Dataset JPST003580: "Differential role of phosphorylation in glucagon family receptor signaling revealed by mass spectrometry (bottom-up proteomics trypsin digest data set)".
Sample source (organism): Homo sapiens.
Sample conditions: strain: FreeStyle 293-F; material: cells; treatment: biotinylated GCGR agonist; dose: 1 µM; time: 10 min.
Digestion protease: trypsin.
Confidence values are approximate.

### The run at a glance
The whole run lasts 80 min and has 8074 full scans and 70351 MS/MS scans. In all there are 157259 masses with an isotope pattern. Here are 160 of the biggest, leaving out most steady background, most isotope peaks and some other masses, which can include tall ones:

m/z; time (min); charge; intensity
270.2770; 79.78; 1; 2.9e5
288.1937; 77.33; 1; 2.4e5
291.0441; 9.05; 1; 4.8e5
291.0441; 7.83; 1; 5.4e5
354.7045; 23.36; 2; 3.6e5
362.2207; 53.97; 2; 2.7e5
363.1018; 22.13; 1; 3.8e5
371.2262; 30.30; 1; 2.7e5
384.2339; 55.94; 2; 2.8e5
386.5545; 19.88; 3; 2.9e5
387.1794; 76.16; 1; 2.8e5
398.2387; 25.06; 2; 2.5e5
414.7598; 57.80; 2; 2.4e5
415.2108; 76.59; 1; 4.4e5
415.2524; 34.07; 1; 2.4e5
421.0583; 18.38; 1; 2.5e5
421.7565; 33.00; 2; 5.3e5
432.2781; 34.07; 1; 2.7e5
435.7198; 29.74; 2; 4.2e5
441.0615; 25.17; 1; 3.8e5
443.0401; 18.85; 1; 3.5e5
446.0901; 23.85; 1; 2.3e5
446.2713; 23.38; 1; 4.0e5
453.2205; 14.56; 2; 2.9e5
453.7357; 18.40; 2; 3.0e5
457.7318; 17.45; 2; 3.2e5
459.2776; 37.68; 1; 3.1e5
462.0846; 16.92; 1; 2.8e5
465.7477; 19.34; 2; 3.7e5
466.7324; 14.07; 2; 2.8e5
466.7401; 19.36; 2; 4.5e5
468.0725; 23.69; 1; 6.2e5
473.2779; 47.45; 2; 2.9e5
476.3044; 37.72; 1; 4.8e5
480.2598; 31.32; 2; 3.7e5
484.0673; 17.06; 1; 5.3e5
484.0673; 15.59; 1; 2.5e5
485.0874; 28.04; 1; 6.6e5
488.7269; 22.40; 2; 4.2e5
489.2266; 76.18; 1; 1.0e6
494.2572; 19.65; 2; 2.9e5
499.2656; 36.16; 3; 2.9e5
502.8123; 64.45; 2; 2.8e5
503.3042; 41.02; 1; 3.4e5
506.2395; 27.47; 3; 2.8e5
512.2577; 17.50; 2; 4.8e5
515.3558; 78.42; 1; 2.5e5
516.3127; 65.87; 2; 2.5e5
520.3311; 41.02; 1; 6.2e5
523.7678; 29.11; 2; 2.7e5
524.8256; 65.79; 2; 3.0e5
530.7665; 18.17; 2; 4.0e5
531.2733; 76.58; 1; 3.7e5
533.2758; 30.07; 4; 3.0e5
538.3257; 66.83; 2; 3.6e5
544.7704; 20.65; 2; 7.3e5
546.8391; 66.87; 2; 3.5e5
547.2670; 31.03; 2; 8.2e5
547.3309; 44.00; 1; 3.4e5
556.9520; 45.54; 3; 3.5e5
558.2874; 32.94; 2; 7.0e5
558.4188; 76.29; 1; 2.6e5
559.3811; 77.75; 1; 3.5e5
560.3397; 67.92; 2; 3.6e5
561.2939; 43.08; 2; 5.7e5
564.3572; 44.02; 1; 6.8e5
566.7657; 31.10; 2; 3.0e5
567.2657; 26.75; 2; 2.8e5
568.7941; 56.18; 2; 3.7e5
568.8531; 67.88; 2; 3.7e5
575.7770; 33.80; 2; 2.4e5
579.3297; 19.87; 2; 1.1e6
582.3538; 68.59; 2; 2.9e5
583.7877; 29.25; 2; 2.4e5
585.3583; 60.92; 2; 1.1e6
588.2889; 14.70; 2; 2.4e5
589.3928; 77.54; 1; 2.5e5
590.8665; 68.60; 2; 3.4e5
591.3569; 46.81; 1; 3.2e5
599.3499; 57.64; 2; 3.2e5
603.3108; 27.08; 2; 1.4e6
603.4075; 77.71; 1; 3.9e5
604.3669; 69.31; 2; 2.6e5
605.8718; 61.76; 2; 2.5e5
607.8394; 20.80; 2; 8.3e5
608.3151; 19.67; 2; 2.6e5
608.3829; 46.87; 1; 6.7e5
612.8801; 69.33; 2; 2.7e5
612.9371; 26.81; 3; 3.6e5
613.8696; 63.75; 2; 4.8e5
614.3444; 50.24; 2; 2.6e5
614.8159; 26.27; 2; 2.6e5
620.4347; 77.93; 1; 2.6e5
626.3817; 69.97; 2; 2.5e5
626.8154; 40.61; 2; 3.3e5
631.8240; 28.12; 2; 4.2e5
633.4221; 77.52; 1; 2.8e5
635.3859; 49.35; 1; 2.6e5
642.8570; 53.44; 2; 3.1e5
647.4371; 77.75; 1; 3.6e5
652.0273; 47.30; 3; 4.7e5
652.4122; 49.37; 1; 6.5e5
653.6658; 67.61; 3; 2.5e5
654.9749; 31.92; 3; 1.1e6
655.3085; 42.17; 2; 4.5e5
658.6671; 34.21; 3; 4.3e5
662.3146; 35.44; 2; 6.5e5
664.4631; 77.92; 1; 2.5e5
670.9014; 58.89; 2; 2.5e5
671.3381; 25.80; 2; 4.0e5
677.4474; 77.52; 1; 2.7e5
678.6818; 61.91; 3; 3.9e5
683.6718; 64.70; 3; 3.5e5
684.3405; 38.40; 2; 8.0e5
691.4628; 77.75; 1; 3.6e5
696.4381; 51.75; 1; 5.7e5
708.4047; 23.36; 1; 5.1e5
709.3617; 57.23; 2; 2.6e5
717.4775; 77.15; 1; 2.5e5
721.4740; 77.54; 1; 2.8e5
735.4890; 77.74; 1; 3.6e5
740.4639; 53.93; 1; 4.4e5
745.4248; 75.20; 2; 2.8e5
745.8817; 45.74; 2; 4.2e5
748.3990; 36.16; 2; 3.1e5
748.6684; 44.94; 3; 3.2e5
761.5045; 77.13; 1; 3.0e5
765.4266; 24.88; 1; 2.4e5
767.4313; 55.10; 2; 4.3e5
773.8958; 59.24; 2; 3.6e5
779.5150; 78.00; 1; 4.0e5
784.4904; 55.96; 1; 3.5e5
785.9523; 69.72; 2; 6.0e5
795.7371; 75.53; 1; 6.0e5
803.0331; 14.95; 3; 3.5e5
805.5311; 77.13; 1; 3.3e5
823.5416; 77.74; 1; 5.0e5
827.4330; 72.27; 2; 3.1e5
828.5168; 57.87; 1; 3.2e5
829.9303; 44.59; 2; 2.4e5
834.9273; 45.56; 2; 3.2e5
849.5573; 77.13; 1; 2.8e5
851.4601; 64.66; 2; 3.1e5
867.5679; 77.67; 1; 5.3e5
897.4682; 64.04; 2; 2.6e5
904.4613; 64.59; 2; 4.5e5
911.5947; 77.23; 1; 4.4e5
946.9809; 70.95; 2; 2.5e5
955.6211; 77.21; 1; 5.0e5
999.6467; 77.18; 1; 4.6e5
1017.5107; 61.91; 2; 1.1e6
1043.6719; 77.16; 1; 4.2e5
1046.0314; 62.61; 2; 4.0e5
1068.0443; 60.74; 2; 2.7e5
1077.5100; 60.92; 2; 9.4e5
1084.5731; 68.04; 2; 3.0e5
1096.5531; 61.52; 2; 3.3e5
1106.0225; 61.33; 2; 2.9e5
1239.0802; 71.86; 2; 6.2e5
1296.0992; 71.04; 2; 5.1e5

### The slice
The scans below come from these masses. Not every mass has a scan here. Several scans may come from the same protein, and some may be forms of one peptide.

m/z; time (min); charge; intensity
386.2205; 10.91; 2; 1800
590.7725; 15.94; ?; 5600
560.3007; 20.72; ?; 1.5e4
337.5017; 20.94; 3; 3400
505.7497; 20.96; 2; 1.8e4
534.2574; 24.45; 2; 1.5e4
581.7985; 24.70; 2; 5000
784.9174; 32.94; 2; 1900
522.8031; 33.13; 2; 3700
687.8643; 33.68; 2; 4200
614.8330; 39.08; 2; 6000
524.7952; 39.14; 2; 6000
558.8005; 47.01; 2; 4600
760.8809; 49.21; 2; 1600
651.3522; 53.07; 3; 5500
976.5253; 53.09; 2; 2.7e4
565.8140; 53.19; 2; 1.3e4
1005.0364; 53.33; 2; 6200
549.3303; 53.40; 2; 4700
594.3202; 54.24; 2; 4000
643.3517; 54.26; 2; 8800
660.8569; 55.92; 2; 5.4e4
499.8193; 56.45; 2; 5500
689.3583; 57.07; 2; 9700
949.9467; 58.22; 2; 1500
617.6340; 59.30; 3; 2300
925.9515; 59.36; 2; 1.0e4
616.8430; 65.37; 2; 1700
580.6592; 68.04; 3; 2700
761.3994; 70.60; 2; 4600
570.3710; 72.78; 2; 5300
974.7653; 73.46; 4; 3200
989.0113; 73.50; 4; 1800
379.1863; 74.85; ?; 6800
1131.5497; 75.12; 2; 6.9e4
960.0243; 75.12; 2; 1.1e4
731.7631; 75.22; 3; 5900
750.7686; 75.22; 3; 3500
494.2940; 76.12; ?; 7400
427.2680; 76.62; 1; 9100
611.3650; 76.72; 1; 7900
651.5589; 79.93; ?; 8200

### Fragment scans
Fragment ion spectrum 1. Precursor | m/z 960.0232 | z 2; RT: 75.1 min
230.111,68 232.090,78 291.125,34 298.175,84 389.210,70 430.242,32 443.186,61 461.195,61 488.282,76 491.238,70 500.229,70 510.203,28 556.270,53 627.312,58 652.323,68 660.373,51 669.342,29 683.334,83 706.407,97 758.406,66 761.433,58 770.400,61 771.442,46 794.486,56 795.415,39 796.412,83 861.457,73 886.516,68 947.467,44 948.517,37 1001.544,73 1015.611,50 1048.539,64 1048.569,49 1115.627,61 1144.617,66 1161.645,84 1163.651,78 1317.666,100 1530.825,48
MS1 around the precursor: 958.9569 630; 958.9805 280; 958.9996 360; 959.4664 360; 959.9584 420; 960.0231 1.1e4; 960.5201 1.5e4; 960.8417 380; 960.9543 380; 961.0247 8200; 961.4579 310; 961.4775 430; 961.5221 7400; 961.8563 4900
Call: SSGSAALLALTWTC(+57.02)LLVR, probability 90%
Source protein: Stalled ribosome sensor GCN1 (GCN1, Q92616)
Assigned peaks:
| m/z | ion |
|---|---|
| 230.111 | int(SAA) |
| 232.090 | b3+ |
| 443.186 | b6-H2O+ |
| 461.195 | b6+ |
| 556.270 | b7-H2O+ |
| 660.373 | y5+ |
| 758.406 | b9+ |
| 761.433 | y6+ |
| 1048.569 | y8+ |
| 1144.617 | y9-NH3+ |
| 1161.645 | y9+ |

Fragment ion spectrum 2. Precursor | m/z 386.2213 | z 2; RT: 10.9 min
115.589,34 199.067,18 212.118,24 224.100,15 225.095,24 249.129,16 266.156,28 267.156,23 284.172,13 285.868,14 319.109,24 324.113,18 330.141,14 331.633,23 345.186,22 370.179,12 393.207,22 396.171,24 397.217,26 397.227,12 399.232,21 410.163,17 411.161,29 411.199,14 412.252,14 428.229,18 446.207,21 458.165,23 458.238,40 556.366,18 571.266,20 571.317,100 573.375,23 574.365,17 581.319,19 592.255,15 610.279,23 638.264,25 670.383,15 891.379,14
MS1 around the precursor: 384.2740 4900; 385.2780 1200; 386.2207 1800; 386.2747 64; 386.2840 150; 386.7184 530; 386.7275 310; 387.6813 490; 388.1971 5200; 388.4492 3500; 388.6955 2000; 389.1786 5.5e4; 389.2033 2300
Call: TVLSSHK, probability 95%
Source protein: Stalled ribosome sensor GCN1 (GCN1, Q92616)
Assigned peaks:
| m/z | ion |
|---|---|
| 284.172 | y2+ |
| 458.238 | y4+ |
| 571.317 | y5+ |
| 670.383 | y6+ |

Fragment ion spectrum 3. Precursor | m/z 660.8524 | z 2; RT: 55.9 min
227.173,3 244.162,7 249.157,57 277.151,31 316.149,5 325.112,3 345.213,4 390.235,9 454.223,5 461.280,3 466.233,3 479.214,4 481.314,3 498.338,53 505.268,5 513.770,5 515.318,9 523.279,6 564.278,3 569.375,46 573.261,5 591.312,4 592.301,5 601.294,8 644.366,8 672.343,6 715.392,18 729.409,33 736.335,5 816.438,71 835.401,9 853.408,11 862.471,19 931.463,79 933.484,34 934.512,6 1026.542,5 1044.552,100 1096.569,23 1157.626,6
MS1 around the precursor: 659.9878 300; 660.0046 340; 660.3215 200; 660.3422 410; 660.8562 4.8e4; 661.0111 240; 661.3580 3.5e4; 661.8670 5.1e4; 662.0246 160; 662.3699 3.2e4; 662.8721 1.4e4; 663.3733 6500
Call: YLLDSC(+57.02)APLLR, probability 99%
Source protein: Stalled ribosome sensor GCN1 (GCN1, Q92616)
Assigned peaks:
| m/z | ion |
|---|---|
| 227.173 | int(LL) |
| 249.157 | a2+ |
| 277.151 | b2+ |
| 316.149 | int(LDS) |
| 390.235 | b3+ |
| 466.233 | y8++ |
| 481.314 | y4-NH3+ |
| 498.338 | y4+ |
| 505.268 | b4+ |
| 513.770 | y9-H2O++ |
| 569.375 | y5+ |
| 592.301 | b5+ |
| 729.409 | y6+ |
| 816.438 | y7+ |
| 931.463 | y8+ |
| 1026.542 | y9-H2O+ |
| 1044.552 | y9+ |
| 1157.626 | y10+ |

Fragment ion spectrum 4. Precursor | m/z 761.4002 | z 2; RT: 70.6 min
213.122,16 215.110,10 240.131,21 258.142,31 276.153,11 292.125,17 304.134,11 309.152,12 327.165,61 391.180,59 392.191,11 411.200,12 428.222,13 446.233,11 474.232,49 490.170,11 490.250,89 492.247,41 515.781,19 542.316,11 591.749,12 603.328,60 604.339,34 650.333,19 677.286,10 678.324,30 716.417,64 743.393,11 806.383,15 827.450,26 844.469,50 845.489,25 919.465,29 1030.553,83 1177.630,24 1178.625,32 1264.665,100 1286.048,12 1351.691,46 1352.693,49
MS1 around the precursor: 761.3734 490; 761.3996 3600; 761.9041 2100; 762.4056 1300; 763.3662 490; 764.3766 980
Call: (+57.02)-LSSFWQLIVDEK, probability 90%
Source protein: Stalled ribosome sensor GCN1 (GCN1, Q92616)
Assigned peaks:
| m/z | ion |
|---|---|
| 240.131 | b2-H2O+ |
| 258.142 | b2+ |
| 276.153 | y2+ |
| 327.165 | b3-H2O+ |
| 391.180 | y3+ |
| 474.232 | b4-H2O+ |
| 490.250 | y4+ |
| 492.247 | b4+ |
| 515.781 | y8++ |
| 603.328 | y5+ |
| 650.333 | a5+ |
| 678.324 | b5+ |
| 716.417 | y6+ |
| 806.383 | b6+ |
| 827.450 | y7-NH3+ |
| 844.469 | y7+ |
| 919.465 | b7+ |
| 1030.553 | y8+ |
| 1177.630 | y9+ |
| 1178.625 | y9+ isotope |
| 1264.665 | y10+ |
| 1351.691 | y11+ |
| 1352.693 | y11+ isotope |

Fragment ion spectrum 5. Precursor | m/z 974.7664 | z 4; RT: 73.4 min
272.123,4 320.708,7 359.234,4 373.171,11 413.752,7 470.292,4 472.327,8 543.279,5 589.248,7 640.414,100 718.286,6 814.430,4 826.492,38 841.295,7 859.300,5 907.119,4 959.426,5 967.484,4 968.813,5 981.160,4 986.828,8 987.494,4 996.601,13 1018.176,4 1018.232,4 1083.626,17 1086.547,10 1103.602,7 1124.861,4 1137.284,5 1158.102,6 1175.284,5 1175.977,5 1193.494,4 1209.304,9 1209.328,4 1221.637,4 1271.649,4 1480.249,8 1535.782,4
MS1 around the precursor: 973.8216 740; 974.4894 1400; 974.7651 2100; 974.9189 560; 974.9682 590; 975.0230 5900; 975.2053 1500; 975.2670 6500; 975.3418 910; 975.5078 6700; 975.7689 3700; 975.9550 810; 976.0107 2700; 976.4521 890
Call: GDVTDTEQLAQEMLIISHHPSLVAVQSGLWPALLAR, probability 90%
Source protein: Stalled ribosome sensor GCN1 (GCN1, Q92616)
Assigned peaks:
| m/z | ion |
|---|---|
| 272.123 | b3+ |
| 320.708 | y6++ |
| 359.234 | y3+ |
| 373.171 | b4+ |
| 413.752 | y7++ |
| 470.292 | y8++ |
| 472.327 | y4+ |
| 589.248 | b6+ |
| 640.414 | y6+ |
| 718.286 | b7+ |
| 826.492 | y7+ |
| 959.426 | b9+ |
| 967.484 | b27+++ |
| 996.601 | y9+ |
| 1083.626 | y10+ |
| 1175.284 | y32+++ |
| 1535.782 | b29++ |

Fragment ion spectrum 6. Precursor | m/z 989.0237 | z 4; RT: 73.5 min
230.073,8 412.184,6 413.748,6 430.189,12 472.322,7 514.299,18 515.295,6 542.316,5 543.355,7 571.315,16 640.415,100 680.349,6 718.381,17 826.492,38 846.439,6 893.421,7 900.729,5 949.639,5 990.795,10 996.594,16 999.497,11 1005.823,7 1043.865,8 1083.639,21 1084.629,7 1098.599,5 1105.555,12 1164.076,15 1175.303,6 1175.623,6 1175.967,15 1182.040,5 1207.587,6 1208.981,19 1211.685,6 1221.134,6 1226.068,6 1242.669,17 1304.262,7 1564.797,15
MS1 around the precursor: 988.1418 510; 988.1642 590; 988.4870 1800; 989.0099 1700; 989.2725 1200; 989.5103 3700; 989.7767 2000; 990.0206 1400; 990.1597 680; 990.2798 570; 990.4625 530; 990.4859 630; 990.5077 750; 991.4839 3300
Call: (+57.02)-GDVTDTEQLAQEMLIISHHPSLVAVQSGLWPALLAR, probability 30%; something else, probability 70%
Source protein: Stalled ribosome sensor GCN1 (GCN1, Q92616), if the peptide is right
Assigned peaks:
| m/z | ion |
|---|---|
| 230.073 | b2+ |
| 412.184 | b4-H2O+ |
| 413.748 | y7++ |
| 430.189 | b4+ |
| 472.322 | y4+ |
| 542.316 | y10++ |
| 543.355 | y5+ |
| 640.415 | y6+ |
| 826.492 | y7+ |
| 996.594 | y9+ |
| 1083.639 | y10+ |
| 1175.303 | y32+++ |
| 1208.981 | y33+++ |
| 1211.685 | y11+ |

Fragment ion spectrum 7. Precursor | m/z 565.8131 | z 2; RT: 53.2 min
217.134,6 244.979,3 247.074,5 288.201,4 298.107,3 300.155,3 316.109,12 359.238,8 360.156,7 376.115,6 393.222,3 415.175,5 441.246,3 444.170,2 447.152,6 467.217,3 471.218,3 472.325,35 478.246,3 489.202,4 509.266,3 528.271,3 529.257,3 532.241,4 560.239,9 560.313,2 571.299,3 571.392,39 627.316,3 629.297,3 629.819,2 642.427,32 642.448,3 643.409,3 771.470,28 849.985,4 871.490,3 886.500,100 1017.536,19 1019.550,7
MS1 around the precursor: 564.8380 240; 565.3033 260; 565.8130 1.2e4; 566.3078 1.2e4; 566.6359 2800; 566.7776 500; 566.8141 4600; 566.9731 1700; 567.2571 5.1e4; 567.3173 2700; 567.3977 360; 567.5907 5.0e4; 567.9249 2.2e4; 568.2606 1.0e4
Call: LMDEAVLALR, probability 99%
Source protein: Stalled ribosome sensor GCN1 (GCN1, Q92616)
Assigned peaks:
| m/z | ion |
|---|---|
| 217.134 | a2+ |
| 247.074 | int(MD) |
| 288.201 | y2+ |
| 300.155 | int(EAV) |
| 359.238 | y3+ |
| 360.156 | b3+ |
| 376.115 | int(MDE) |
| 447.152 | int(MDEA) |
| 472.325 | y4+ |
| 489.202 | b4+ |
| 509.266 | y9++ |
| 532.241 | a5+ |
| 560.239 | b5+ |
| 571.392 | y5+ |
| 642.427 | y6+ |
| 771.470 | y7+ |
| 886.500 | y8+ |
| 1017.536 | y9+ |

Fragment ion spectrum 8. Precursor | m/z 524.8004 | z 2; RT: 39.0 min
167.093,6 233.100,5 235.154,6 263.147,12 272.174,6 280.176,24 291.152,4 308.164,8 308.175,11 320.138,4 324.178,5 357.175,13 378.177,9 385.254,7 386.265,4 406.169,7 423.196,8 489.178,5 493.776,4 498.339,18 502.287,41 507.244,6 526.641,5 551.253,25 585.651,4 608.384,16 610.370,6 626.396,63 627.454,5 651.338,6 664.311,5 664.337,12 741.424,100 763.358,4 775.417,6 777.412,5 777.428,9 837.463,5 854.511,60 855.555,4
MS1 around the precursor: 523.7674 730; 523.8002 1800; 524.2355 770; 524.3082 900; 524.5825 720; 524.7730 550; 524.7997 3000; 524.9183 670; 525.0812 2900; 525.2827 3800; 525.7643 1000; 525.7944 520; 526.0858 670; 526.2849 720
Call: (+57.02)-HLDQIIPR, probability 65%; H(+57.02)LDQIIPR, probability 25%
Positional isomers that this scan does not fully resolve.
Source protein: Stalled ribosome sensor GCN1 (GCN1, Q92616)
Assigned peaks for the first candidate:
| m/z | ion |
|---|---|
| 167.093 | a1+ |
| 272.174 | y2+ |
| 280.176 | a2+ |
| 308.175 | b2+ |
| 357.175 | int(LDQ) |
| 385.254 | y3+ |
| 423.196 | b3+ |
| 498.339 | y4+ |
| 551.253 | b4+ |
| 626.396 | y5+ |
| 664.337 | b5+ |
| 741.424 | y6+ |
| 777.428 | b6+ |
| 854.511 | y7+ |

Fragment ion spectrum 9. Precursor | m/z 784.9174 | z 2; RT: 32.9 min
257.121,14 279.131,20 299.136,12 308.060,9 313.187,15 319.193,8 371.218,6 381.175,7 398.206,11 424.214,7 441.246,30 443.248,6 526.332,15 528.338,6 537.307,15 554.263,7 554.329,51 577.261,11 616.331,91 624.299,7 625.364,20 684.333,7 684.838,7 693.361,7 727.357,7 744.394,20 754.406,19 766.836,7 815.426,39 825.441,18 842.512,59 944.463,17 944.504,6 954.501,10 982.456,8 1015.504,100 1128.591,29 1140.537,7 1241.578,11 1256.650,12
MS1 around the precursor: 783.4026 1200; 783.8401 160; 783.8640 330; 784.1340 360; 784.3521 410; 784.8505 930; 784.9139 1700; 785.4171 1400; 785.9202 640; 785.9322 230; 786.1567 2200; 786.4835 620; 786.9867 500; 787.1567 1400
Call: AIQQLAEAQPEATAK, probability 99%
Source protein: Stalled ribosome sensor GCN1 (GCN1, Q92616)
Assigned peaks:
| m/z | ion |
|---|---|
| 313.187 | b3+ |
| 319.193 | y3+ |
| 424.214 | b4-NH3+ |
| 441.246 | b4+ |
| 526.332 | a5+ |
| 537.307 | b5-NH3+ |
| 554.329 | b5+ |
| 616.331 | y6+ |
| 625.364 | b6+ |
| 684.333 | y13-NH3++ |
| 684.838 | y13-NH3++ isotope |
| 727.357 | y7-NH3+ |
| 744.394 | y7+ |
| 754.406 | b7+ |
| 815.426 | y8+ |
| 825.441 | b8+ |
| 944.463 | y9+ |
| 1015.504 | y10+ |
| 1128.591 | y11+ |
| 1256.650 | y12+ |

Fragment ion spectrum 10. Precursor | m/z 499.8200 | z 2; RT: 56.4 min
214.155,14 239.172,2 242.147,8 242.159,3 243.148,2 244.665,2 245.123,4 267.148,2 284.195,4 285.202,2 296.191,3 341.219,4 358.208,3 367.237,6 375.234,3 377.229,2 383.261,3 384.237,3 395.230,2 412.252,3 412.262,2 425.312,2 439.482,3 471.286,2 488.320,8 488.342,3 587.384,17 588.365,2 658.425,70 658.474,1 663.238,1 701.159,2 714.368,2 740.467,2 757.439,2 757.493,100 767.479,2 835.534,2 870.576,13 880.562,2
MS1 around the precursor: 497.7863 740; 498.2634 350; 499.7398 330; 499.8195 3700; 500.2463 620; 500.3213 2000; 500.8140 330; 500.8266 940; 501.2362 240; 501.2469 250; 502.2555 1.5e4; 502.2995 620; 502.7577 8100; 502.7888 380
Call: (+57.02)-ALVAVLLSR, probability 85%; something else, probability 15%
Source protein: Stalled ribosome sensor GCN1 (GCN1, Q92616)
Assigned peaks:
| m/z | ion |
|---|---|
| 214.155 | a2+ |
| 242.147 | b2+ |
| 244.665 | y4++ |
| 245.123 | y2-NH3+ |
| 284.195 | int(LVA) |
| 341.219 | b3+ |
| 358.208 | y3-NH3+ |
| 375.234 | y3+ |
| 412.252 | b4+ |
| 471.286 | y4-NH3+ |
| 488.320 | y4+ |
| 587.384 | y5+ |
| 658.425 | y6+ |
| 740.467 | y7-NH3+ |
| 757.493 | y7+ |
| 870.576 | y8+ |

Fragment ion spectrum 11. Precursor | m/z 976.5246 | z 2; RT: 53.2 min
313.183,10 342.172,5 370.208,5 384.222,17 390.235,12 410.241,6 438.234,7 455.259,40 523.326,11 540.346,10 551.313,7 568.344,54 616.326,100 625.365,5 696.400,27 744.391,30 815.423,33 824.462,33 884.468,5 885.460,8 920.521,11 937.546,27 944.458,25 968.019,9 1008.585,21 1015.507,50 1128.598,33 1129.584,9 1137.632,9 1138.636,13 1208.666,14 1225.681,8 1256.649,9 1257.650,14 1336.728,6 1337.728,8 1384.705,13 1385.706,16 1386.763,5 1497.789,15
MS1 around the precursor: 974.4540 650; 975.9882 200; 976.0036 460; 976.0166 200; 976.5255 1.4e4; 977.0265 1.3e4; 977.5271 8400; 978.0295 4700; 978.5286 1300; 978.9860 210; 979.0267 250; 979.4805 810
Relative to scan 9, this peptide measures about 383.21 Da heavier. The peaks in common include that scan's b3+, y6+, y7+, y8+, y9+, y10+, y11+ and y12+. Shifted by that mass: scan 9's b4+ to 824.462 (b8+ here), b5+ to 937.546 (b9+ here), b6+ to 1008.585 (b10+ here), b7+ to 1137.632 (b11+ here), b8+ to 1208.666 (b12+ here).
Call: ALQAAIQQLAEAQPEATAK, probability 99%
Source protein: Stalled ribosome sensor GCN1 (GCN1, Q92616)
Assigned peaks:
| m/z | ion |
|---|---|
| 313.183 | b3+ |
| 370.208 | int(IQQ) |
| 384.222 | b4+ |
| 390.235 | y4+ |
| 438.234 | b5-NH3+ |
| 455.259 | b5+ |
| 551.313 | b6-NH3+ |
| 568.344 | b6+ |
| 616.326 | y6+ |
| 696.400 | b7+ |
| 744.391 | y7+ |
| 815.423 | y8+ |
| 824.462 | b8+ |
| 884.468 | y17++ |
| 920.521 | b9-NH3+ |
| 937.546 | b9+ |
| 944.458 | y9+ |
| 968.019 | precursor-NH3++ |
| 1008.585 | b10+ |
| 1015.507 | y10+ |
| 1128.598 | y11+ |
| 1137.632 | b11+ |
| 1208.666 | b12+ |
| 1256.649 | y12+ |
| 1257.650 | y12+ isotope |
| 1336.728 | b13+ |
| 1337.728 | b13+ isotope |
| 1384.705 | y13+ |
| 1385.706 | y13+ isotope |
| 1497.789 | y14+ |

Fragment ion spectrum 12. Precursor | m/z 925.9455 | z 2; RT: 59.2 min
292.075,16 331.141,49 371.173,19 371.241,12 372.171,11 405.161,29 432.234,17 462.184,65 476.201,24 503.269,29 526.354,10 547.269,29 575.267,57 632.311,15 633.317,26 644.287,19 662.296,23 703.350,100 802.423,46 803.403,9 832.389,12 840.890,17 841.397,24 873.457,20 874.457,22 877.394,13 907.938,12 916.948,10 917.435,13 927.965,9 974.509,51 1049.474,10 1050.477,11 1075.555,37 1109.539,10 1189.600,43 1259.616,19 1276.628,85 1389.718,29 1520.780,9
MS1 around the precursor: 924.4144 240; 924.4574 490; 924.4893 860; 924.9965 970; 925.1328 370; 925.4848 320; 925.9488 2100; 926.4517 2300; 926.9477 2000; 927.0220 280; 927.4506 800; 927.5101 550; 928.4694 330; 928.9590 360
Call: AVC(+57.02)MLSNTTAVAEAWAR, probability 99%
Source protein: Tubulin alpha-1C chain (TUBA1C, Q9BQE3)
Assigned peaks:
| m/z | ion |
|---|---|
| 331.141 | b3+ |
| 405.161 | int(C(+57.02)ML) |
| 432.234 | y3+ |
| 462.184 | b4+ |
| 503.269 | y4+ |
| 547.269 | a5+ |
| 575.267 | b5+ |
| 632.311 | y5+ |
| 644.287 | b6-H2O+ |
| 662.296 | b6+ |
| 703.350 | y6+ |
| 802.423 | y7+ |
| 832.389 | y15-NH3++ |
| 840.890 | y15++ |
| 841.397 | y15++ isotope |
| 873.457 | y8+ |
| 874.457 | y8+ isotope |
| 877.394 | b8+ |
| 916.948 | precursor-H2O++ |
| 917.435 | precursor-NH3++ |
| 974.509 | y9+ |
| 1049.474 | b10+ |
| 1050.477 | b10+ isotope |
| 1075.555 | y10+ |
| 1189.600 | y11+ |
| 1259.616 | y12-NH3+ |
| 1276.628 | y12+ |
| 1389.718 | y13+ |
| 1520.780 | y14+ |

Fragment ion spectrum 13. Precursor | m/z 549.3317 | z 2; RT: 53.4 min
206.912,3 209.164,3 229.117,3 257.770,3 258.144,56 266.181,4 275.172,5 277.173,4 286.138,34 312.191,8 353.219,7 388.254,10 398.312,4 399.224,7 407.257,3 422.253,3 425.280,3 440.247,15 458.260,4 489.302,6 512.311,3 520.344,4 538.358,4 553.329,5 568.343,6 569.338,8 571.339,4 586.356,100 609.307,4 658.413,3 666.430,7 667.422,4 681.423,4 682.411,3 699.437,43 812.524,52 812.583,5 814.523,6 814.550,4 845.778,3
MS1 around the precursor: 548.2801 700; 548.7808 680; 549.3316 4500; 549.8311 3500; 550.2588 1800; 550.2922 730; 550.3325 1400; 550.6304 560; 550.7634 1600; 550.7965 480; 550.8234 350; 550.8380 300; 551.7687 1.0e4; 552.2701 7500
Call: (+57.02)-DLILPTIQK, probability 70%; something else, probability 30%
Source protein: Stalled ribosome sensor GCN1 (GCN1, Q92616), if the peptide is right
Assigned peaks:
| m/z | ion |
|---|---|
| 258.144 | a2+ |
| 275.172 | y2+ |
| 286.138 | b2+ |
| 312.191 | int(LPT) |
| 388.254 | y3+ |
| 399.224 | b3+ |
| 440.247 | int(PTIQ) |
| 489.302 | y4+ |
| 512.311 | b4+ |
| 568.343 | y5-H2O+ |
| 586.356 | y5+ |
| 681.423 | y6-H2O+ |
| 682.411 | y6-NH3+ |
| 699.437 | y6+ |
| 812.524 | y7+ |

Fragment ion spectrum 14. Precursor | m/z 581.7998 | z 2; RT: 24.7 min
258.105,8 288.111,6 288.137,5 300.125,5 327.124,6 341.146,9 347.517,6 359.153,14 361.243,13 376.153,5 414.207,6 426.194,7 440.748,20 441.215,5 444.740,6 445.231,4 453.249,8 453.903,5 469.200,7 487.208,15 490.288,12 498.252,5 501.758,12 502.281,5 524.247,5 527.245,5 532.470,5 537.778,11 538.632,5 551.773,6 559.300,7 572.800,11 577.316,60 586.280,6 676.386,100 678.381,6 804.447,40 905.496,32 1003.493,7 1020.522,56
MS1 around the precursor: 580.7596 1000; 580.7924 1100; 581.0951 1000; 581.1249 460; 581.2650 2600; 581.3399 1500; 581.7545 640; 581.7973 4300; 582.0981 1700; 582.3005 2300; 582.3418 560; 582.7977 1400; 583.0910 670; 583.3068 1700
Call: AADTQVSETLK, probability 99%
Source protein: Stalled ribosome sensor GCN1 (GCN1, Q92616)
Assigned peaks:
| m/z | ion |
|---|---|
| 258.105 | b3+ |
| 341.146 | b4-H2O+ |
| 359.153 | b4+ |
| 361.243 | y3+ |
| 444.740 | y8-NH3++ |
| 453.249 | y8++ |
| 469.200 | b5-H2O+ |
| 487.208 | b5+ |
| 490.288 | y4+ |
| 501.758 | y9-H2O++ |
| 537.778 | y10-NH3++ |
| 559.300 | y5-H2O+ |
| 572.800 | precursor-H2O++ |
| 577.316 | y5+ |
| 586.280 | b6+ |
| 676.386 | y6+ |
| 804.447 | y7+ |
| 905.496 | y8+ |
| 1003.493 | y9-NH3+ |
| 1020.522 | y9+ |

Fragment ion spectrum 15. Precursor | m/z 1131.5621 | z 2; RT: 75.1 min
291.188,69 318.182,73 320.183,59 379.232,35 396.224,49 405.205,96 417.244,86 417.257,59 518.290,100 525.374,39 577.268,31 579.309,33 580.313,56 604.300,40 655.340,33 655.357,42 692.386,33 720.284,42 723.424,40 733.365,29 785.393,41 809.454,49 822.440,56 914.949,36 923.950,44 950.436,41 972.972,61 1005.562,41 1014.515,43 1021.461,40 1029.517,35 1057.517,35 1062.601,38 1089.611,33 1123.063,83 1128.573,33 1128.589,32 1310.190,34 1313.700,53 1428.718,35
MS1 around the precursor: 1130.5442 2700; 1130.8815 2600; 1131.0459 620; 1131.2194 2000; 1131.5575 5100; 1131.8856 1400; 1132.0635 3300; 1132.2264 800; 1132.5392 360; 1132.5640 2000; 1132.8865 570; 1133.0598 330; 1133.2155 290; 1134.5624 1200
Call: (+57.02)-FLVMASEDALC(+57.02)TVLHLTER, probability 75%; something else, probability 25%
Source protein: Stalled ribosome sensor GCN1 (GCN1, Q92616), if the peptide is right
Assigned peaks:
| m/z | ion |
|---|---|
| 318.182 | b2+ |
| 405.205 | y3+ |
| 417.244 | b3+ |
| 518.290 | y4+ |
| 655.357 | y5+ |
| 914.949 | y16-NH3++ |
| 950.436 | b8+ |
| 972.972 | y17++ |
| 1021.461 | b9+ |
| 1029.517 | y18++ |
| 1123.063 | precursor-NH3++ |
| 1128.589 | y9+ |

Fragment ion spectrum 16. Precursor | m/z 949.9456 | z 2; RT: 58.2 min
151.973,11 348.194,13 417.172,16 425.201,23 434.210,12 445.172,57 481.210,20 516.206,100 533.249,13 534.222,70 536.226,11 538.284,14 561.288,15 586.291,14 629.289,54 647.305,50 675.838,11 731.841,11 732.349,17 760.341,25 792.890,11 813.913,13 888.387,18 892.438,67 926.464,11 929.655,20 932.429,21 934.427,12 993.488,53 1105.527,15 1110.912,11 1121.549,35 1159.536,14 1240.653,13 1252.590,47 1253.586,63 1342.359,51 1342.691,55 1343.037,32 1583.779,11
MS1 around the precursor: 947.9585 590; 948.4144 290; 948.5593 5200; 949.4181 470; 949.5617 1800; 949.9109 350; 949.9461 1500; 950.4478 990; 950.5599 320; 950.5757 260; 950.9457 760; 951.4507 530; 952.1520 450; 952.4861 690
Call: (+57.02)-EEFAIMQTPAGELYDK, probability 50%; EE(+57.02)FAIMQTPAGELYDK, probability 10%; E(+57.02)EFAIMQTPAGELYDK, probability 10%; something else, probability 30%
Positional isomers that this scan does not fully resolve.
Source protein: Stalled ribosome sensor GCN1 (GCN1, Q92616), if the peptide is right
Assigned peaks for the first candidate:
| m/z | ion |
|---|---|
| 425.201 | y3+ |
| 445.172 | b3-H2O+ |
| 516.206 | b4-H2O+ |
| 534.222 | b4+ |
| 538.284 | y4+ |
| 629.289 | b5-H2O+ |
| 647.305 | b5+ |
| 760.341 | b6-H2O+ |
| 888.387 | b7-H2O+ |
| 892.438 | y8+ |
| 993.488 | y9+ |
| 1121.549 | y10+ |
| 1252.590 | y11+ |
| 1253.586 | y11+ isotope |
| 1583.779 | y14+ |

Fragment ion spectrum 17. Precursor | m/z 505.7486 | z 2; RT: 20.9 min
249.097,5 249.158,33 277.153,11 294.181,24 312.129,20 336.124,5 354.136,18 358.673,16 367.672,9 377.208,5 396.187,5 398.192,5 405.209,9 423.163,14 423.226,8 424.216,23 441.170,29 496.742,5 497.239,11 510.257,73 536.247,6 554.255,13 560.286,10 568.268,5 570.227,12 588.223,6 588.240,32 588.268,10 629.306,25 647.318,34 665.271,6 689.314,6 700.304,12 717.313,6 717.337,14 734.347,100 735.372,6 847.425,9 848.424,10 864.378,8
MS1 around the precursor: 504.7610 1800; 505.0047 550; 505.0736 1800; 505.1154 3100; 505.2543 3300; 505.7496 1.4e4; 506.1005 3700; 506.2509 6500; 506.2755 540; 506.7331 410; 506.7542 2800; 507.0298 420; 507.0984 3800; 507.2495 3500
Call: YLSHSEFK, probability 99%
Source protein: Stalled ribosome sensor GCN1 (GCN1, Q92616)
Assigned peaks:
| m/z | ion |
|---|---|
| 249.158 | a2+ |
| 277.153 | b2+ |
| 294.181 | y2+ |
| 312.129 | int(SHS) |
| 354.136 | int(HSE) |
| 358.673 | y6-H2O++ |
| 367.672 | y6++ |
| 405.209 | y3-H2O+ |
| 423.226 | y3+ |
| 424.216 | y7++ |
| 441.170 | int(SHSE) |
| 496.742 | precursor-H2O++ |
| 497.239 | precursor-NH3++ |
| 510.257 | y4+ |
| 588.268 | b5+ |
| 629.306 | y5-H2O+ |
| 647.318 | y5+ |
| 717.313 | b6+ |
| 734.347 | y6+ |
| 847.425 | y7+ |
| 848.424 | y7+ isotope |
| 864.378 | b7+ |

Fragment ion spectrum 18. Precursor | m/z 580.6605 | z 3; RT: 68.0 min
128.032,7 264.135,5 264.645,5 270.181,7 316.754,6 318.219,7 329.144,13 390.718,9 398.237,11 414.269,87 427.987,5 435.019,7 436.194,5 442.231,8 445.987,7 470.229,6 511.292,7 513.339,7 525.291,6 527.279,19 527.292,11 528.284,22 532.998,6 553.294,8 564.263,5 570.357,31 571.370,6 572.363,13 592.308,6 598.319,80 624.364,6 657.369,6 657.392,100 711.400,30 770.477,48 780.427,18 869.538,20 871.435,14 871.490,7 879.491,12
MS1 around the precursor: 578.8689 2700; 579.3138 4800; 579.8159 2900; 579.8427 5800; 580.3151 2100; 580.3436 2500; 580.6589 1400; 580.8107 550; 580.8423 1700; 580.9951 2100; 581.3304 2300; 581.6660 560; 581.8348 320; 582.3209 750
Call: (+57.02)-VLQEALC(+57.02)VISGVPGLK, probability 75%; something else, probability 25%
Source protein: Stalled ribosome sensor GCN1 (GCN1, Q92616), if the peptide is right
Assigned peaks:
| m/z | ion |
|---|---|
| 270.181 | b2+ |
| 329.144 | int(QEA) |
| 398.237 | b3+ |
| 414.269 | y4+ |
| 442.231 | int(LQEA) |
| 513.339 | y5+ |
| 527.279 | b4+ |
| 570.357 | y6+ |
| 598.319 | b5+ |
| 657.392 | y7+ |
| 711.400 | b6+ |
| 770.477 | y8+ |
| 869.538 | y9+ |
| 871.435 | b7+ |

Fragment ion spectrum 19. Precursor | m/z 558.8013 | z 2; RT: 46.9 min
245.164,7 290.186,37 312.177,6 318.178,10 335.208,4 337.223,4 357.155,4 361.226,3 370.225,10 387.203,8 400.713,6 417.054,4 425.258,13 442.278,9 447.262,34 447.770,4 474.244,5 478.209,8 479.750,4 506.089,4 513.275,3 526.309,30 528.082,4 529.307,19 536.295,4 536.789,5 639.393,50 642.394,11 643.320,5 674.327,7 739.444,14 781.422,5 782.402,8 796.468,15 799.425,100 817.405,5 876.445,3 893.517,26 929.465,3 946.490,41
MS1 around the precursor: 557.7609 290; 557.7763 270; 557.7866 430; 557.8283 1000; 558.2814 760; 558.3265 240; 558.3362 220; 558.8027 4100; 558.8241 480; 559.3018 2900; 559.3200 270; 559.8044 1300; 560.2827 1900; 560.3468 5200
Call: (+57.02)-LFC(+57.02)LTLHR, probability 80%; something else, probability 20%
Source protein: Stalled ribosome sensor GCN1 (GCN1, Q92616), if the peptide is right
Assigned peaks:
| m/z | ion |
|---|---|
| 290.186 | a2+ |
| 312.177 | y2+ |
| 318.178 | b2+ |
| 425.258 | y3+ |
| 478.209 | b3+ |
| 526.309 | y4+ |
| 639.393 | y5+ |
| 674.327 | b5-H2O+ |
| 781.422 | y6-H2O+ |
| 782.402 | y6-NH3+ |
| 799.425 | y6+ |
| 929.465 | y7-NH3+ |
| 946.490 | y7+ |

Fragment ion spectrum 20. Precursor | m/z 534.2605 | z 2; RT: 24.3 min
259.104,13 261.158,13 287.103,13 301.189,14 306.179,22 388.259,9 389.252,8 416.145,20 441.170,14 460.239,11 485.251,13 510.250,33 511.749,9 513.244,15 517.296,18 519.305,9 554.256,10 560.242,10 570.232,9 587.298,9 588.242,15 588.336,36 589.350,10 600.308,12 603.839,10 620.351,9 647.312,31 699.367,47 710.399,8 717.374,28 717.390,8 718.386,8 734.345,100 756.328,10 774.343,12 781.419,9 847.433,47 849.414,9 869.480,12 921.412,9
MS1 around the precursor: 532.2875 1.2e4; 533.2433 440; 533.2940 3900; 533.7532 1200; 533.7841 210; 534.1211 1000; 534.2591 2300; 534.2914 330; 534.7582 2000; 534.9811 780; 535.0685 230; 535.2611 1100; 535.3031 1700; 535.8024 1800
Relative to scan 17, the neutral mass is about 57.02 Da heavier. The peaks in common include scan 17's y4+, y5+, y6+ and y7+. Moved by the same mass: that scan's b6+ to 774.343, b7+ to 921.412.
Call: (+57.02)-YLSHSEFK, probability 80%; something else, probability 20%
Source protein: Stalled ribosome sensor GCN1 (GCN1, Q92616), if the peptide is right
Assigned peaks:
| m/z | ion |
|---|---|
| 306.179 | a2+ |
| 441.170 | int(SHSE) |
| 510.250 | y4+ |
| 647.312 | y5+ |
| 734.345 | y6+ |
| 756.328 | b6-H2O+ |
| 774.343 | b6+ |
| 847.433 | y7+ |
| 921.412 | b7+ |

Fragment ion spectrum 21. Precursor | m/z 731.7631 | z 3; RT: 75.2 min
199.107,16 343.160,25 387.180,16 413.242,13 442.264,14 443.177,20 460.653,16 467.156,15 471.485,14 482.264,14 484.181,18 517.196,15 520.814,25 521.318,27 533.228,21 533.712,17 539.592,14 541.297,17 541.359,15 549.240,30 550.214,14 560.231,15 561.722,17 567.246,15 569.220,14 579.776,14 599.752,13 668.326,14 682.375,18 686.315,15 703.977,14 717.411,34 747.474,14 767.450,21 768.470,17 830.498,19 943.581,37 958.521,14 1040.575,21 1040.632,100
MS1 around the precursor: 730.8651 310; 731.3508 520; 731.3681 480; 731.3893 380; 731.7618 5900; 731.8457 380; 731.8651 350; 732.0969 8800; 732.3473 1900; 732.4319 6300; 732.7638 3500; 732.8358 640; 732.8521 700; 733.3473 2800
Call: GDTLLQALDLLPLLIQTVEK, probability 90%
Source protein: Stalled ribosome sensor GCN1 (GCN1, Q92616)
Assigned peaks:
| m/z | ion |
|---|---|
| 387.180 | b4+ |
| 442.264 | int(IQTV) |
| 482.264 | b5-H2O+ |
| 520.814 | y9++ |
| 521.318 | y9++ isotope |
| 717.411 | y6+ |
| 830.498 | y7+ |
| 943.581 | y8+ |
| 1040.575 | b10+ |
| 1040.632 | y9+ |

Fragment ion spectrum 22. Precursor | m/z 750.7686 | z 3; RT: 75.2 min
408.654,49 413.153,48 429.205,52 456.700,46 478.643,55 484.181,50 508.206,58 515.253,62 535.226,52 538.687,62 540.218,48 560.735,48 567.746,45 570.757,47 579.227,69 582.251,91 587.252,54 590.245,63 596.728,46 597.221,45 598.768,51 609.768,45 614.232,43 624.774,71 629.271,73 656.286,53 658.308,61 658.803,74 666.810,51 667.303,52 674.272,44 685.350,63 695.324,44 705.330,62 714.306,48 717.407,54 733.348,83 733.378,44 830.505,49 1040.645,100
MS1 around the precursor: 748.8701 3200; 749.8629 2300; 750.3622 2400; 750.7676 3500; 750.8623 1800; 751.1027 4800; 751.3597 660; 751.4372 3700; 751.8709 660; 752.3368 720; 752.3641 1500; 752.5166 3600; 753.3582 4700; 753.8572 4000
Call: (+57.02)-GDTLLQALDLLPLLIQTVEK, probability 25%; something else, probability 75%
Source protein: Stalled ribosome sensor GCN1 (GCN1, Q92616), if the peptide is right
Assigned peaks:
| m/z | ion |
|---|---|
| 685.350 | b6+ |
| 717.407 | y6+ |
| 830.505 | y7+ |
| 1040.645 | y9+ |

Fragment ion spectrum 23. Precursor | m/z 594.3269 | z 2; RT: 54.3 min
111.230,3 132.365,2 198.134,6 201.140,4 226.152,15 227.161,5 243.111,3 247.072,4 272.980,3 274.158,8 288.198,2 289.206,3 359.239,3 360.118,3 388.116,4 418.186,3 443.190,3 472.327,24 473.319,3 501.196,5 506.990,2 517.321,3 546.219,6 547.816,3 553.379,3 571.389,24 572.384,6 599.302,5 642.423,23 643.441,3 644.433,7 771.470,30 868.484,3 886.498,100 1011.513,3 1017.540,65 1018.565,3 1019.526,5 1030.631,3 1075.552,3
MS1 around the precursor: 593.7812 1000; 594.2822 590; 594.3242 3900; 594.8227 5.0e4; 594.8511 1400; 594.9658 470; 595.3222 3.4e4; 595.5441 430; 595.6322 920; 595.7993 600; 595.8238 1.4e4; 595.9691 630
Relative to scan 7, this peptide measures about 57.03 Da heavier. The peaks in common include that scan's y2+, y3+, y4+, y5+, y6+, y7+, y8+ and y9+. Moved by the same mass: scan 7's b4+ to 546.219.
Call: (+57.02)-LMDEAVLALR, probability 85%; something else, probability 15%
Source protein: Stalled ribosome sensor GCN1 (GCN1, Q92616)
Assigned peaks:
| m/z | ion |
|---|---|
| 247.072 | int(MD) |
| 274.158 | a2+ |
| 288.198 | y2+ |
| 359.239 | y3+ |
| 472.327 | y4+ |
| 546.219 | b4+ |
| 571.389 | y5+ |
| 642.423 | y6+ |
| 771.470 | y7+ |
| 868.484 | y8-H2O+ |
| 886.498 | y8+ |
| 1017.540 | y9+ |

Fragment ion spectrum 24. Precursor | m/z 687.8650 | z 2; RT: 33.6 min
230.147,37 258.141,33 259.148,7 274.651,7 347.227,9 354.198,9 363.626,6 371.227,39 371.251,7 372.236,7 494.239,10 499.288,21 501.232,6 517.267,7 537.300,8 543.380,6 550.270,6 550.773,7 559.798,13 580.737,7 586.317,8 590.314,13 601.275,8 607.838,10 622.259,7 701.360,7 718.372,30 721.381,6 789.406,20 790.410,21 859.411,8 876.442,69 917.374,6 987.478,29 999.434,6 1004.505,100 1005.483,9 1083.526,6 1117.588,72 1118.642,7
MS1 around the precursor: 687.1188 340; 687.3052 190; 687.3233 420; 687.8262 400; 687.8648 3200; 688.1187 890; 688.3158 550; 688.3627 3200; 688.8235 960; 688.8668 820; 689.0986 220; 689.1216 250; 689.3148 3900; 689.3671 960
Call: (+57.02)-SIIQSAQQDSIK, probability 70%; something else, probability 30%
Source protein: Stalled ribosome sensor GCN1 (GCN1, Q92616), if the peptide is right
Assigned peaks:
| m/z | ion |
|---|---|
| 230.147 | a2+ |
| 258.141 | b2+ |
| 347.227 | y3+ |
| 371.227 | b3+ |
| 494.239 | y9-NH3++ |
| 499.288 | b4+ |
| 550.773 | y10-NH3++ |
| 586.317 | b5+ |
| 590.314 | y5+ |
| 701.360 | y6-NH3+ |
| 718.372 | y6+ |
| 789.406 | y7+ |
| 859.411 | y8-NH3+ |
| 876.442 | y8+ |
| 987.478 | y9-NH3+ |
| 1004.505 | y9+ |
| 1117.588 | y10+ |

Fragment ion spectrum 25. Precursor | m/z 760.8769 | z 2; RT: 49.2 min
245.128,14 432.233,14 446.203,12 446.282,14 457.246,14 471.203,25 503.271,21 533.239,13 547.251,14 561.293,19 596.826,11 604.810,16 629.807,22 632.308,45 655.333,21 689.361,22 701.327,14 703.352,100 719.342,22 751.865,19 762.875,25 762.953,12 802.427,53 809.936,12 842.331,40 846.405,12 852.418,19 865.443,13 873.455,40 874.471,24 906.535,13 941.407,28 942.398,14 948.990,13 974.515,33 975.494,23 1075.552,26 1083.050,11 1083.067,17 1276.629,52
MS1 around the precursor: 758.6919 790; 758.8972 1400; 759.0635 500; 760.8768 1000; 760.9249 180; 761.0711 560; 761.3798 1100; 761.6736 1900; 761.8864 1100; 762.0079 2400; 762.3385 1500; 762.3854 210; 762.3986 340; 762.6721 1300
Relative to scan 12, this peptide measures about 330.14 Da lighter. Recurring here: that scan's y4+, y5+, y6+, y7+, y8+, y9+, y10+ and y12+. Shifted by that mass: scan 12's b5+ to 245.128 (b2+ here), b8+ to 547.251 (b5+ here), b10+ to 719.342 (b7+ here).
Call: MLSNTTAVAEAWAR, probability 99%
Source protein: Tubulin alpha-1C chain (TUBA1C, Q9BQE3)
Assigned peaks:
| m/z | ion |
|---|---|
| 245.128 | b2+ |
| 432.233 | y3+ |
| 446.203 | b4+ |
| 503.271 | y4+ |
| 547.251 | b5+ |
| 629.807 | y12-H2O++ |
| 632.308 | y5+ |
| 701.327 | b7-H2O+ |
| 703.352 | y6+ |
| 719.342 | b7+ |
| 751.865 | precursor-H2O++ |
| 802.427 | y7+ |
| 873.455 | y8+ |
| 974.515 | y9+ |
| 1075.552 | y10+ |
| 1276.629 | y12+ |

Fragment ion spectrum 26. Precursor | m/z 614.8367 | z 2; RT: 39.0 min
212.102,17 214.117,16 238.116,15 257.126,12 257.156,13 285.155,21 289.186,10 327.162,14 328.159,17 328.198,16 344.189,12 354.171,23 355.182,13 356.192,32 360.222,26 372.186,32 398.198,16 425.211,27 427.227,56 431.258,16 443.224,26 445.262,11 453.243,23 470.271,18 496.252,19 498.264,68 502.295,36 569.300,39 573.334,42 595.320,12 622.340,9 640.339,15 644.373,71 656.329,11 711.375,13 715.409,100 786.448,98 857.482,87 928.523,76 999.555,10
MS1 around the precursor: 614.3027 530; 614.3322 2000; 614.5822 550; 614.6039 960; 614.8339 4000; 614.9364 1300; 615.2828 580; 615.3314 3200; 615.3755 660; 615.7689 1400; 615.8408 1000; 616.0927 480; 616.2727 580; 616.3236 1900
Call: (+57.02)-VATNAAAQNAIK, probability 30%; something else, probability 70%
Source protein: Talin-2 (TLN2, Q9Y4G6), if the peptide is right
Assigned peaks:
| m/z | ion |
|---|---|
| 214.117 | int(AAA) |
| 257.126 | int(NAA) |
| 328.159 | int(NAAA) |
| 425.211 | b4-H2O+ |
| 427.227 | int(QNAI) |
| 443.224 | b4+ |
| 496.252 | b5-H2O+ |
| 573.334 | y5+ |
| 644.373 | y6+ |
| 656.329 | b7+ |
| 715.409 | y7+ |
| 786.448 | y8+ |

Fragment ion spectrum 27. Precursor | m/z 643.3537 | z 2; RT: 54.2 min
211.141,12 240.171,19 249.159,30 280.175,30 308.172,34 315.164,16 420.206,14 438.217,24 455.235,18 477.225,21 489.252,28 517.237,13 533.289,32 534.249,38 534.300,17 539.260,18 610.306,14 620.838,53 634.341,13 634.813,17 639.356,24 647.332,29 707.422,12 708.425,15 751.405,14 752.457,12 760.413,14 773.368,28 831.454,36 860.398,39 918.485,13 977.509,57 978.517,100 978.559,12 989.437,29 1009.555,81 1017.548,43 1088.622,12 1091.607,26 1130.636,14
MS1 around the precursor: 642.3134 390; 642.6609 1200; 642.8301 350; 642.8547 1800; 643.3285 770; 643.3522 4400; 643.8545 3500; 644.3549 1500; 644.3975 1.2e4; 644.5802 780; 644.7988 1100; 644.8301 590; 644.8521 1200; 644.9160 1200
Call: (+57.02)-HLFAILGGSEGK, probability 70%; H(+57.02)LFAILGGSEGK, probability 20%
Positional isomers that this scan does not fully resolve.
Source protein: Stalled ribosome sensor GCN1 (GCN1, Q92616)
Assigned peaks for the first candidate:
| m/z | ion |
|---|---|
| 280.175 | a2+ |
| 308.172 | b2+ |
| 315.164 | y3-H2O+ |
| 420.206 | y4+ |
| 455.235 | b3+ |
| 477.225 | y5+ |
| 534.249 | y6+ |
| 634.341 | precursor-H2O++ |
| 639.356 | b5+ |
| 647.332 | y7+ |
| 760.413 | y8+ |
| 831.454 | y9+ |
| 978.517 | y10+ |
| 1091.607 | y11+ |

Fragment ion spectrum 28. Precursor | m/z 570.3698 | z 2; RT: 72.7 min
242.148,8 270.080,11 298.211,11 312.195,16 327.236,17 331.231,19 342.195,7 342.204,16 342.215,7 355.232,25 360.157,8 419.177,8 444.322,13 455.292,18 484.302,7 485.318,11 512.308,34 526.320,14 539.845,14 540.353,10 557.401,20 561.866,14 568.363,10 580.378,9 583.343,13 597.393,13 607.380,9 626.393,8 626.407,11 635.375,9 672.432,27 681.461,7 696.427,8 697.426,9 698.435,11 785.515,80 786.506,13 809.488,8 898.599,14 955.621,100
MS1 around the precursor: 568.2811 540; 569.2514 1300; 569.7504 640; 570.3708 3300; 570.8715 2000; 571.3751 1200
Call: ALGLLDIILAK, probability 99%
Source protein: Stalled ribosome sensor GCN1 (GCN1, Q92616)
Assigned peaks:
| m/z | ion |
|---|---|
| 242.148 | b3+ |
| 298.211 | int(ILA) |
| 327.236 | a4+ |
| 331.231 | y3+ |
| 342.204 | int(LLD) |
| 355.232 | b4+ |
| 444.322 | y4+ |
| 557.401 | y5+ |
| 561.866 | precursor-NH3++ |
| 583.343 | b6+ |
| 672.432 | y6+ |
| 696.427 | b7+ |
| 785.515 | y7+ |
| 898.599 | y8+ |
| 955.621 | y9+ |

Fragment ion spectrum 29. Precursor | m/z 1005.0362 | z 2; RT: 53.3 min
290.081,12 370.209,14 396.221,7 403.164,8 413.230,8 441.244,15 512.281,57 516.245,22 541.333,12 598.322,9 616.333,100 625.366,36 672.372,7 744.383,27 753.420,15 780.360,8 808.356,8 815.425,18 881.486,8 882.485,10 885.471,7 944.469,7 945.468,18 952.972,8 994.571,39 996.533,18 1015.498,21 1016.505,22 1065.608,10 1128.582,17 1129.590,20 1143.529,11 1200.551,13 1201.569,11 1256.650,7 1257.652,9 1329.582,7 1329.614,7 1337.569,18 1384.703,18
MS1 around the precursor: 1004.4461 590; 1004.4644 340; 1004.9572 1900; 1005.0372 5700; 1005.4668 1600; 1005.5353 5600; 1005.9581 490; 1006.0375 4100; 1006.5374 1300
Compared with scan 11, this peptide measures about 57.02 Da heavier. Recurring here: scan 11's y6+, y7+, y8+, y9+, y10+, y11+, y12+ and y13+. Moved by the same mass: that scan's b3+ to 370.209, b4+ to 441.244, b5+ to 512.281, b6+ to 625.366, b7+ to 753.420.
Call: (+57.02)-ALQAAIQQLAEAQPEATAK, probability 75%; something else, probability 25%
Source protein: Stalled ribosome sensor GCN1 (GCN1, Q92616), if the peptide is right
Assigned peaks:
| m/z | ion |
|---|---|
| 370.209 | b3+ |
| 441.244 | b4+ |
| 512.281 | b5+ |
| 598.322 | y6-H2O+ |
| 616.333 | y6+ |
| 625.366 | b6+ |
| 744.383 | y7+ |
| 753.420 | b7+ |
| 815.425 | y8+ |
| 881.486 | b8+ |
| 944.469 | y9+ |
| 994.571 | b9+ |
| 996.533 | precursor-NH3++ |
| 1015.498 | y10+ |
| 1016.505 | y10+ isotope |
| 1065.608 | b10+ |
| 1128.582 | y11+ |
| 1129.590 | y11+ isotope |
| 1256.650 | y12+ |
| 1257.652 | y12+ isotope |
| 1384.703 | y13+ |

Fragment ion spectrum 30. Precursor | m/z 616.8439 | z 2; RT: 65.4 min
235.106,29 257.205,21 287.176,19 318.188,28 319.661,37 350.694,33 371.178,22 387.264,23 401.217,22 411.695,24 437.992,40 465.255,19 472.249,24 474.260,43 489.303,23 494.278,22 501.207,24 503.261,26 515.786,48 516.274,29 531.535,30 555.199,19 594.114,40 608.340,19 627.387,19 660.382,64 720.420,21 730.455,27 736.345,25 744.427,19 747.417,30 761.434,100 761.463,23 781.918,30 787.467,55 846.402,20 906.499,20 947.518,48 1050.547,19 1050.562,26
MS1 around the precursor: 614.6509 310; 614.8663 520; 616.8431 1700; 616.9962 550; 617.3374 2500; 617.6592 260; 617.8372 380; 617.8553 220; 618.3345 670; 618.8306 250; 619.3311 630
Call: ALTWTC(+57.02)LLVR, probability 50%; something else, probability 50%
Source protein: Stalled ribosome sensor GCN1 (GCN1, Q92616), if the peptide is right
Assigned peaks:
| m/z | ion |
|---|---|
| 387.264 | y3+ |
| 401.217 | int(LTW) |
| 465.255 | y7-H2O++ |
| 472.249 | b4+ |
| 474.260 | y7++ |
| 515.786 | y8-H2O++ |
| 516.274 | y8-NH3++ |
| 608.340 | precursor-NH3++ |
| 660.382 | y5+ |
| 761.434 | y6+ |
| 846.402 | b7+ |
| 947.518 | y7+ |

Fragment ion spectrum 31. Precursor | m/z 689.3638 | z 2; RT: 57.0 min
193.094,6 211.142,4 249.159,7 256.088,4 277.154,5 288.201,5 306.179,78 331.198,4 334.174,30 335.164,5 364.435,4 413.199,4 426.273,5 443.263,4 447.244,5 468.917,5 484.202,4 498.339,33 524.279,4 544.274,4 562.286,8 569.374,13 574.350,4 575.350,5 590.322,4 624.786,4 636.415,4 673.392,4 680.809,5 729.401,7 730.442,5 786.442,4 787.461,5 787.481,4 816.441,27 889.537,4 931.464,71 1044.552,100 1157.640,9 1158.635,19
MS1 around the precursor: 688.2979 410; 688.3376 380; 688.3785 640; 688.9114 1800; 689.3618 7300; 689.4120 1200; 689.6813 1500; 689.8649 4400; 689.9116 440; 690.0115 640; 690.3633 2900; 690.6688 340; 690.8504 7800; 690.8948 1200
Against scan 3, this peptide measures about 57.02 Da heavier. Shared peaks include that scan's y4+, y5+, y6+, y7+, y8+, y9+ and y10+. Shifted by that mass: scan 3's b2+ to 334.174, b4+ to 562.286.
Call: (+57.02)-YLLDSC(+57.02)APLLR, probability 80%; something else, probability 20%
Source protein: Stalled ribosome sensor GCN1 (GCN1, Q92616), if the peptide is right
Assigned peaks:
| m/z | ion |
|---|---|
| 193.094 | a1+ |
| 211.142 | int(PL) |
| 288.201 | y2+ |
| 306.179 | a2+ |
| 334.174 | b2+ |
| 498.339 | y4+ |
| 544.274 | b4-H2O+ |
| 562.286 | b4+ |
| 569.374 | y5+ |
| 729.401 | y6+ |
| 816.441 | y7+ |
| 931.464 | y8+ |
| 1044.552 | y9+ |
| 1157.640 | y10+ |

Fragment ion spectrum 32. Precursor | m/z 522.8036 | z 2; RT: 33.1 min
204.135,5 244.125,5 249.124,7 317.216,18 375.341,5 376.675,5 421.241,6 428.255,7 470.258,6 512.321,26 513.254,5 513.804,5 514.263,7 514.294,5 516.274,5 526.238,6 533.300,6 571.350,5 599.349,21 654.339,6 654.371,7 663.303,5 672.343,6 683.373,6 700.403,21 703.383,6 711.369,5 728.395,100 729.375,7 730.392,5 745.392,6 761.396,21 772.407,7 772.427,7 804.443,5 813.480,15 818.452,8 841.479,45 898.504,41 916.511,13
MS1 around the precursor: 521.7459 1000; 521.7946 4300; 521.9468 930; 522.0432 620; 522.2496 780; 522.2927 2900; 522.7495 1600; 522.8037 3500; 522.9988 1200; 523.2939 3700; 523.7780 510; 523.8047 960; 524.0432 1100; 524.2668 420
Call: REILSELGK, probability 99%
Source protein: Stalled ribosome sensor GCN1 (GCN1, Q92616)
Assigned peaks:
| m/z | ion |
|---|---|
| 204.135 | y2+ |
| 317.216 | y3+ |
| 421.241 | b7++ |
| 428.255 | y4-H2O+ |
| 512.321 | b4+ |
| 513.804 | precursor-H2O++ |
| 514.294 | precursor-NH3++ |
| 516.274 | y5-NH3+ |
| 533.300 | y5+ |
| 599.349 | b5+ |
| 700.403 | a6+ |
| 711.369 | b6-NH3+ |
| 728.395 | b6+ |
| 813.480 | a7+ |
| 841.479 | b7+ |
| 898.504 | b8+ |

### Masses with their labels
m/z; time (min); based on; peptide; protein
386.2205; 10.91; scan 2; TVLSSHK; GCN1
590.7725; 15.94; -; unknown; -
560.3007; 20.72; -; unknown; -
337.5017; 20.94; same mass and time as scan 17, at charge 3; YLSHSEFK; GCN1
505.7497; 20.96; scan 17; YLSHSEFK; GCN1
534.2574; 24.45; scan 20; (+57.02)-YLSHSEFK (uncertain); GCN1, if the peptide is right
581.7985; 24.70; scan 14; AADTQVSETLK; GCN1
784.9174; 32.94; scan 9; AIQQLAEAQPEATAK; GCN1
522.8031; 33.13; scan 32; REILSELGK; GCN1
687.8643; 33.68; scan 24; (+57.02)-SIIQSAQQDSIK (uncertain); GCN1, if the peptide is right
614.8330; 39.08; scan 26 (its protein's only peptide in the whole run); (+57.02)-VATNAAAQNAIK (only a guess); TLN2, if the peptide is right (rests on one peptide)
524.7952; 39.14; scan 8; (+57.02)-HLDQIIPR (site uncertain); GCN1
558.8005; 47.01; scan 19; (+57.02)-LFC(+57.02)LTLHR (uncertain); GCN1, if the peptide is right
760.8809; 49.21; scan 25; MLSNTTAVAEAWAR; TUBA1C
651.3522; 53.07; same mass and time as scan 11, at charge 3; ALQAAIQQLAEAQPEATAK; GCN1
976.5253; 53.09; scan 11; ALQAAIQQLAEAQPEATAK; GCN1
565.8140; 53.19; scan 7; LMDEAVLALR; GCN1
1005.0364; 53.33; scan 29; (+57.02)-ALQAAIQQLAEAQPEATAK (uncertain); GCN1, if the peptide is right
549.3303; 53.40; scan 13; (+57.02)-DLILPTIQK (uncertain); GCN1, if the peptide is right
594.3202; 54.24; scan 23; (+57.02)-LMDEAVLALR; GCN1
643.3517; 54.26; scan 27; (+57.02)-HLFAILGGSEGK (site uncertain); GCN1
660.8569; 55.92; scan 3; YLLDSC(+57.02)APLLR; GCN1
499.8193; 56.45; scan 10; (+57.02)-ALVAVLLSR; GCN1
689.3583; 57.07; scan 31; (+57.02)-YLLDSC(+57.02)APLLR (uncertain); GCN1, if the peptide is right
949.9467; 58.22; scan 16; (+57.02)-EEFAIMQTPAGELYDK (uncertain); GCN1, if the peptide is right
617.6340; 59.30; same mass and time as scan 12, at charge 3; AVC(+57.02)MLSNTTAVAEAWAR; TUBA1C
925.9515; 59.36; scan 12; AVC(+57.02)MLSNTTAVAEAWAR; TUBA1C
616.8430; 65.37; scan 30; ALTWTC(+57.02)LLVR (only a guess); GCN1, if the peptide is right
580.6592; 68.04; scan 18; (+57.02)-VLQEALC(+57.02)VISGVPGLK (uncertain); GCN1, if the peptide is right
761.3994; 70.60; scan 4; (+57.02)-LSSFWQLIVDEK; GCN1
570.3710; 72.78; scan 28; ALGLLDIILAK; GCN1
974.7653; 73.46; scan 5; GDVTDTEQLAQEMLIISHHPSLVAVQSGLWPALLAR; GCN1
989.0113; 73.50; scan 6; (+57.02)-GDVTDTEQLAQEMLIISHHPSLVAVQSGLWPALLAR (only a guess); GCN1, if the peptide is right
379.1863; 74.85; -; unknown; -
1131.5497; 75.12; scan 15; (+57.02)-FLVMASEDALC(+57.02)TVLHLTER (uncertain); GCN1, if the peptide is right
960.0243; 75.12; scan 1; SSGSAALLALTWTC(+57.02)LLVR; GCN1
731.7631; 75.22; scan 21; GDTLLQALDLLPLLIQTVEK; GCN1
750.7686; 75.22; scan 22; (+57.02)-GDTLLQALDLLPLLIQTVEK (only a guess); GCN1, if the peptide is right
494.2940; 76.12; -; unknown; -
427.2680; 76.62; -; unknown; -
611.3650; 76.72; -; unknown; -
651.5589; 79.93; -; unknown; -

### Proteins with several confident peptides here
- Scans 1, 2, 3, 4, 5, 7, 8, 9, 10, 11, 14, 17, 21, 23, 27, 28 and 32: 16 peptides of Stalled ribosome sensor GCN1 (GCN1, Q92616). These scans cover residues 2-12, 27-35, 69-87, 108-125, 241-259, 314-323, 341-352, 456-475, 510-521, 568-576, 610-616, 658-693, 705-712 and 858-868 of its 2671 residues. Scans 6, 13, 15, 16, 18, 19, 20, 22, 24, 29, 30 and 31 may belong here too.
- Scans 12 and 25: 2 peptides of Tubulin alpha-1C chain (TUBA1C, Q9BQE3). These scans cover residues 374-390 of its 449 residues.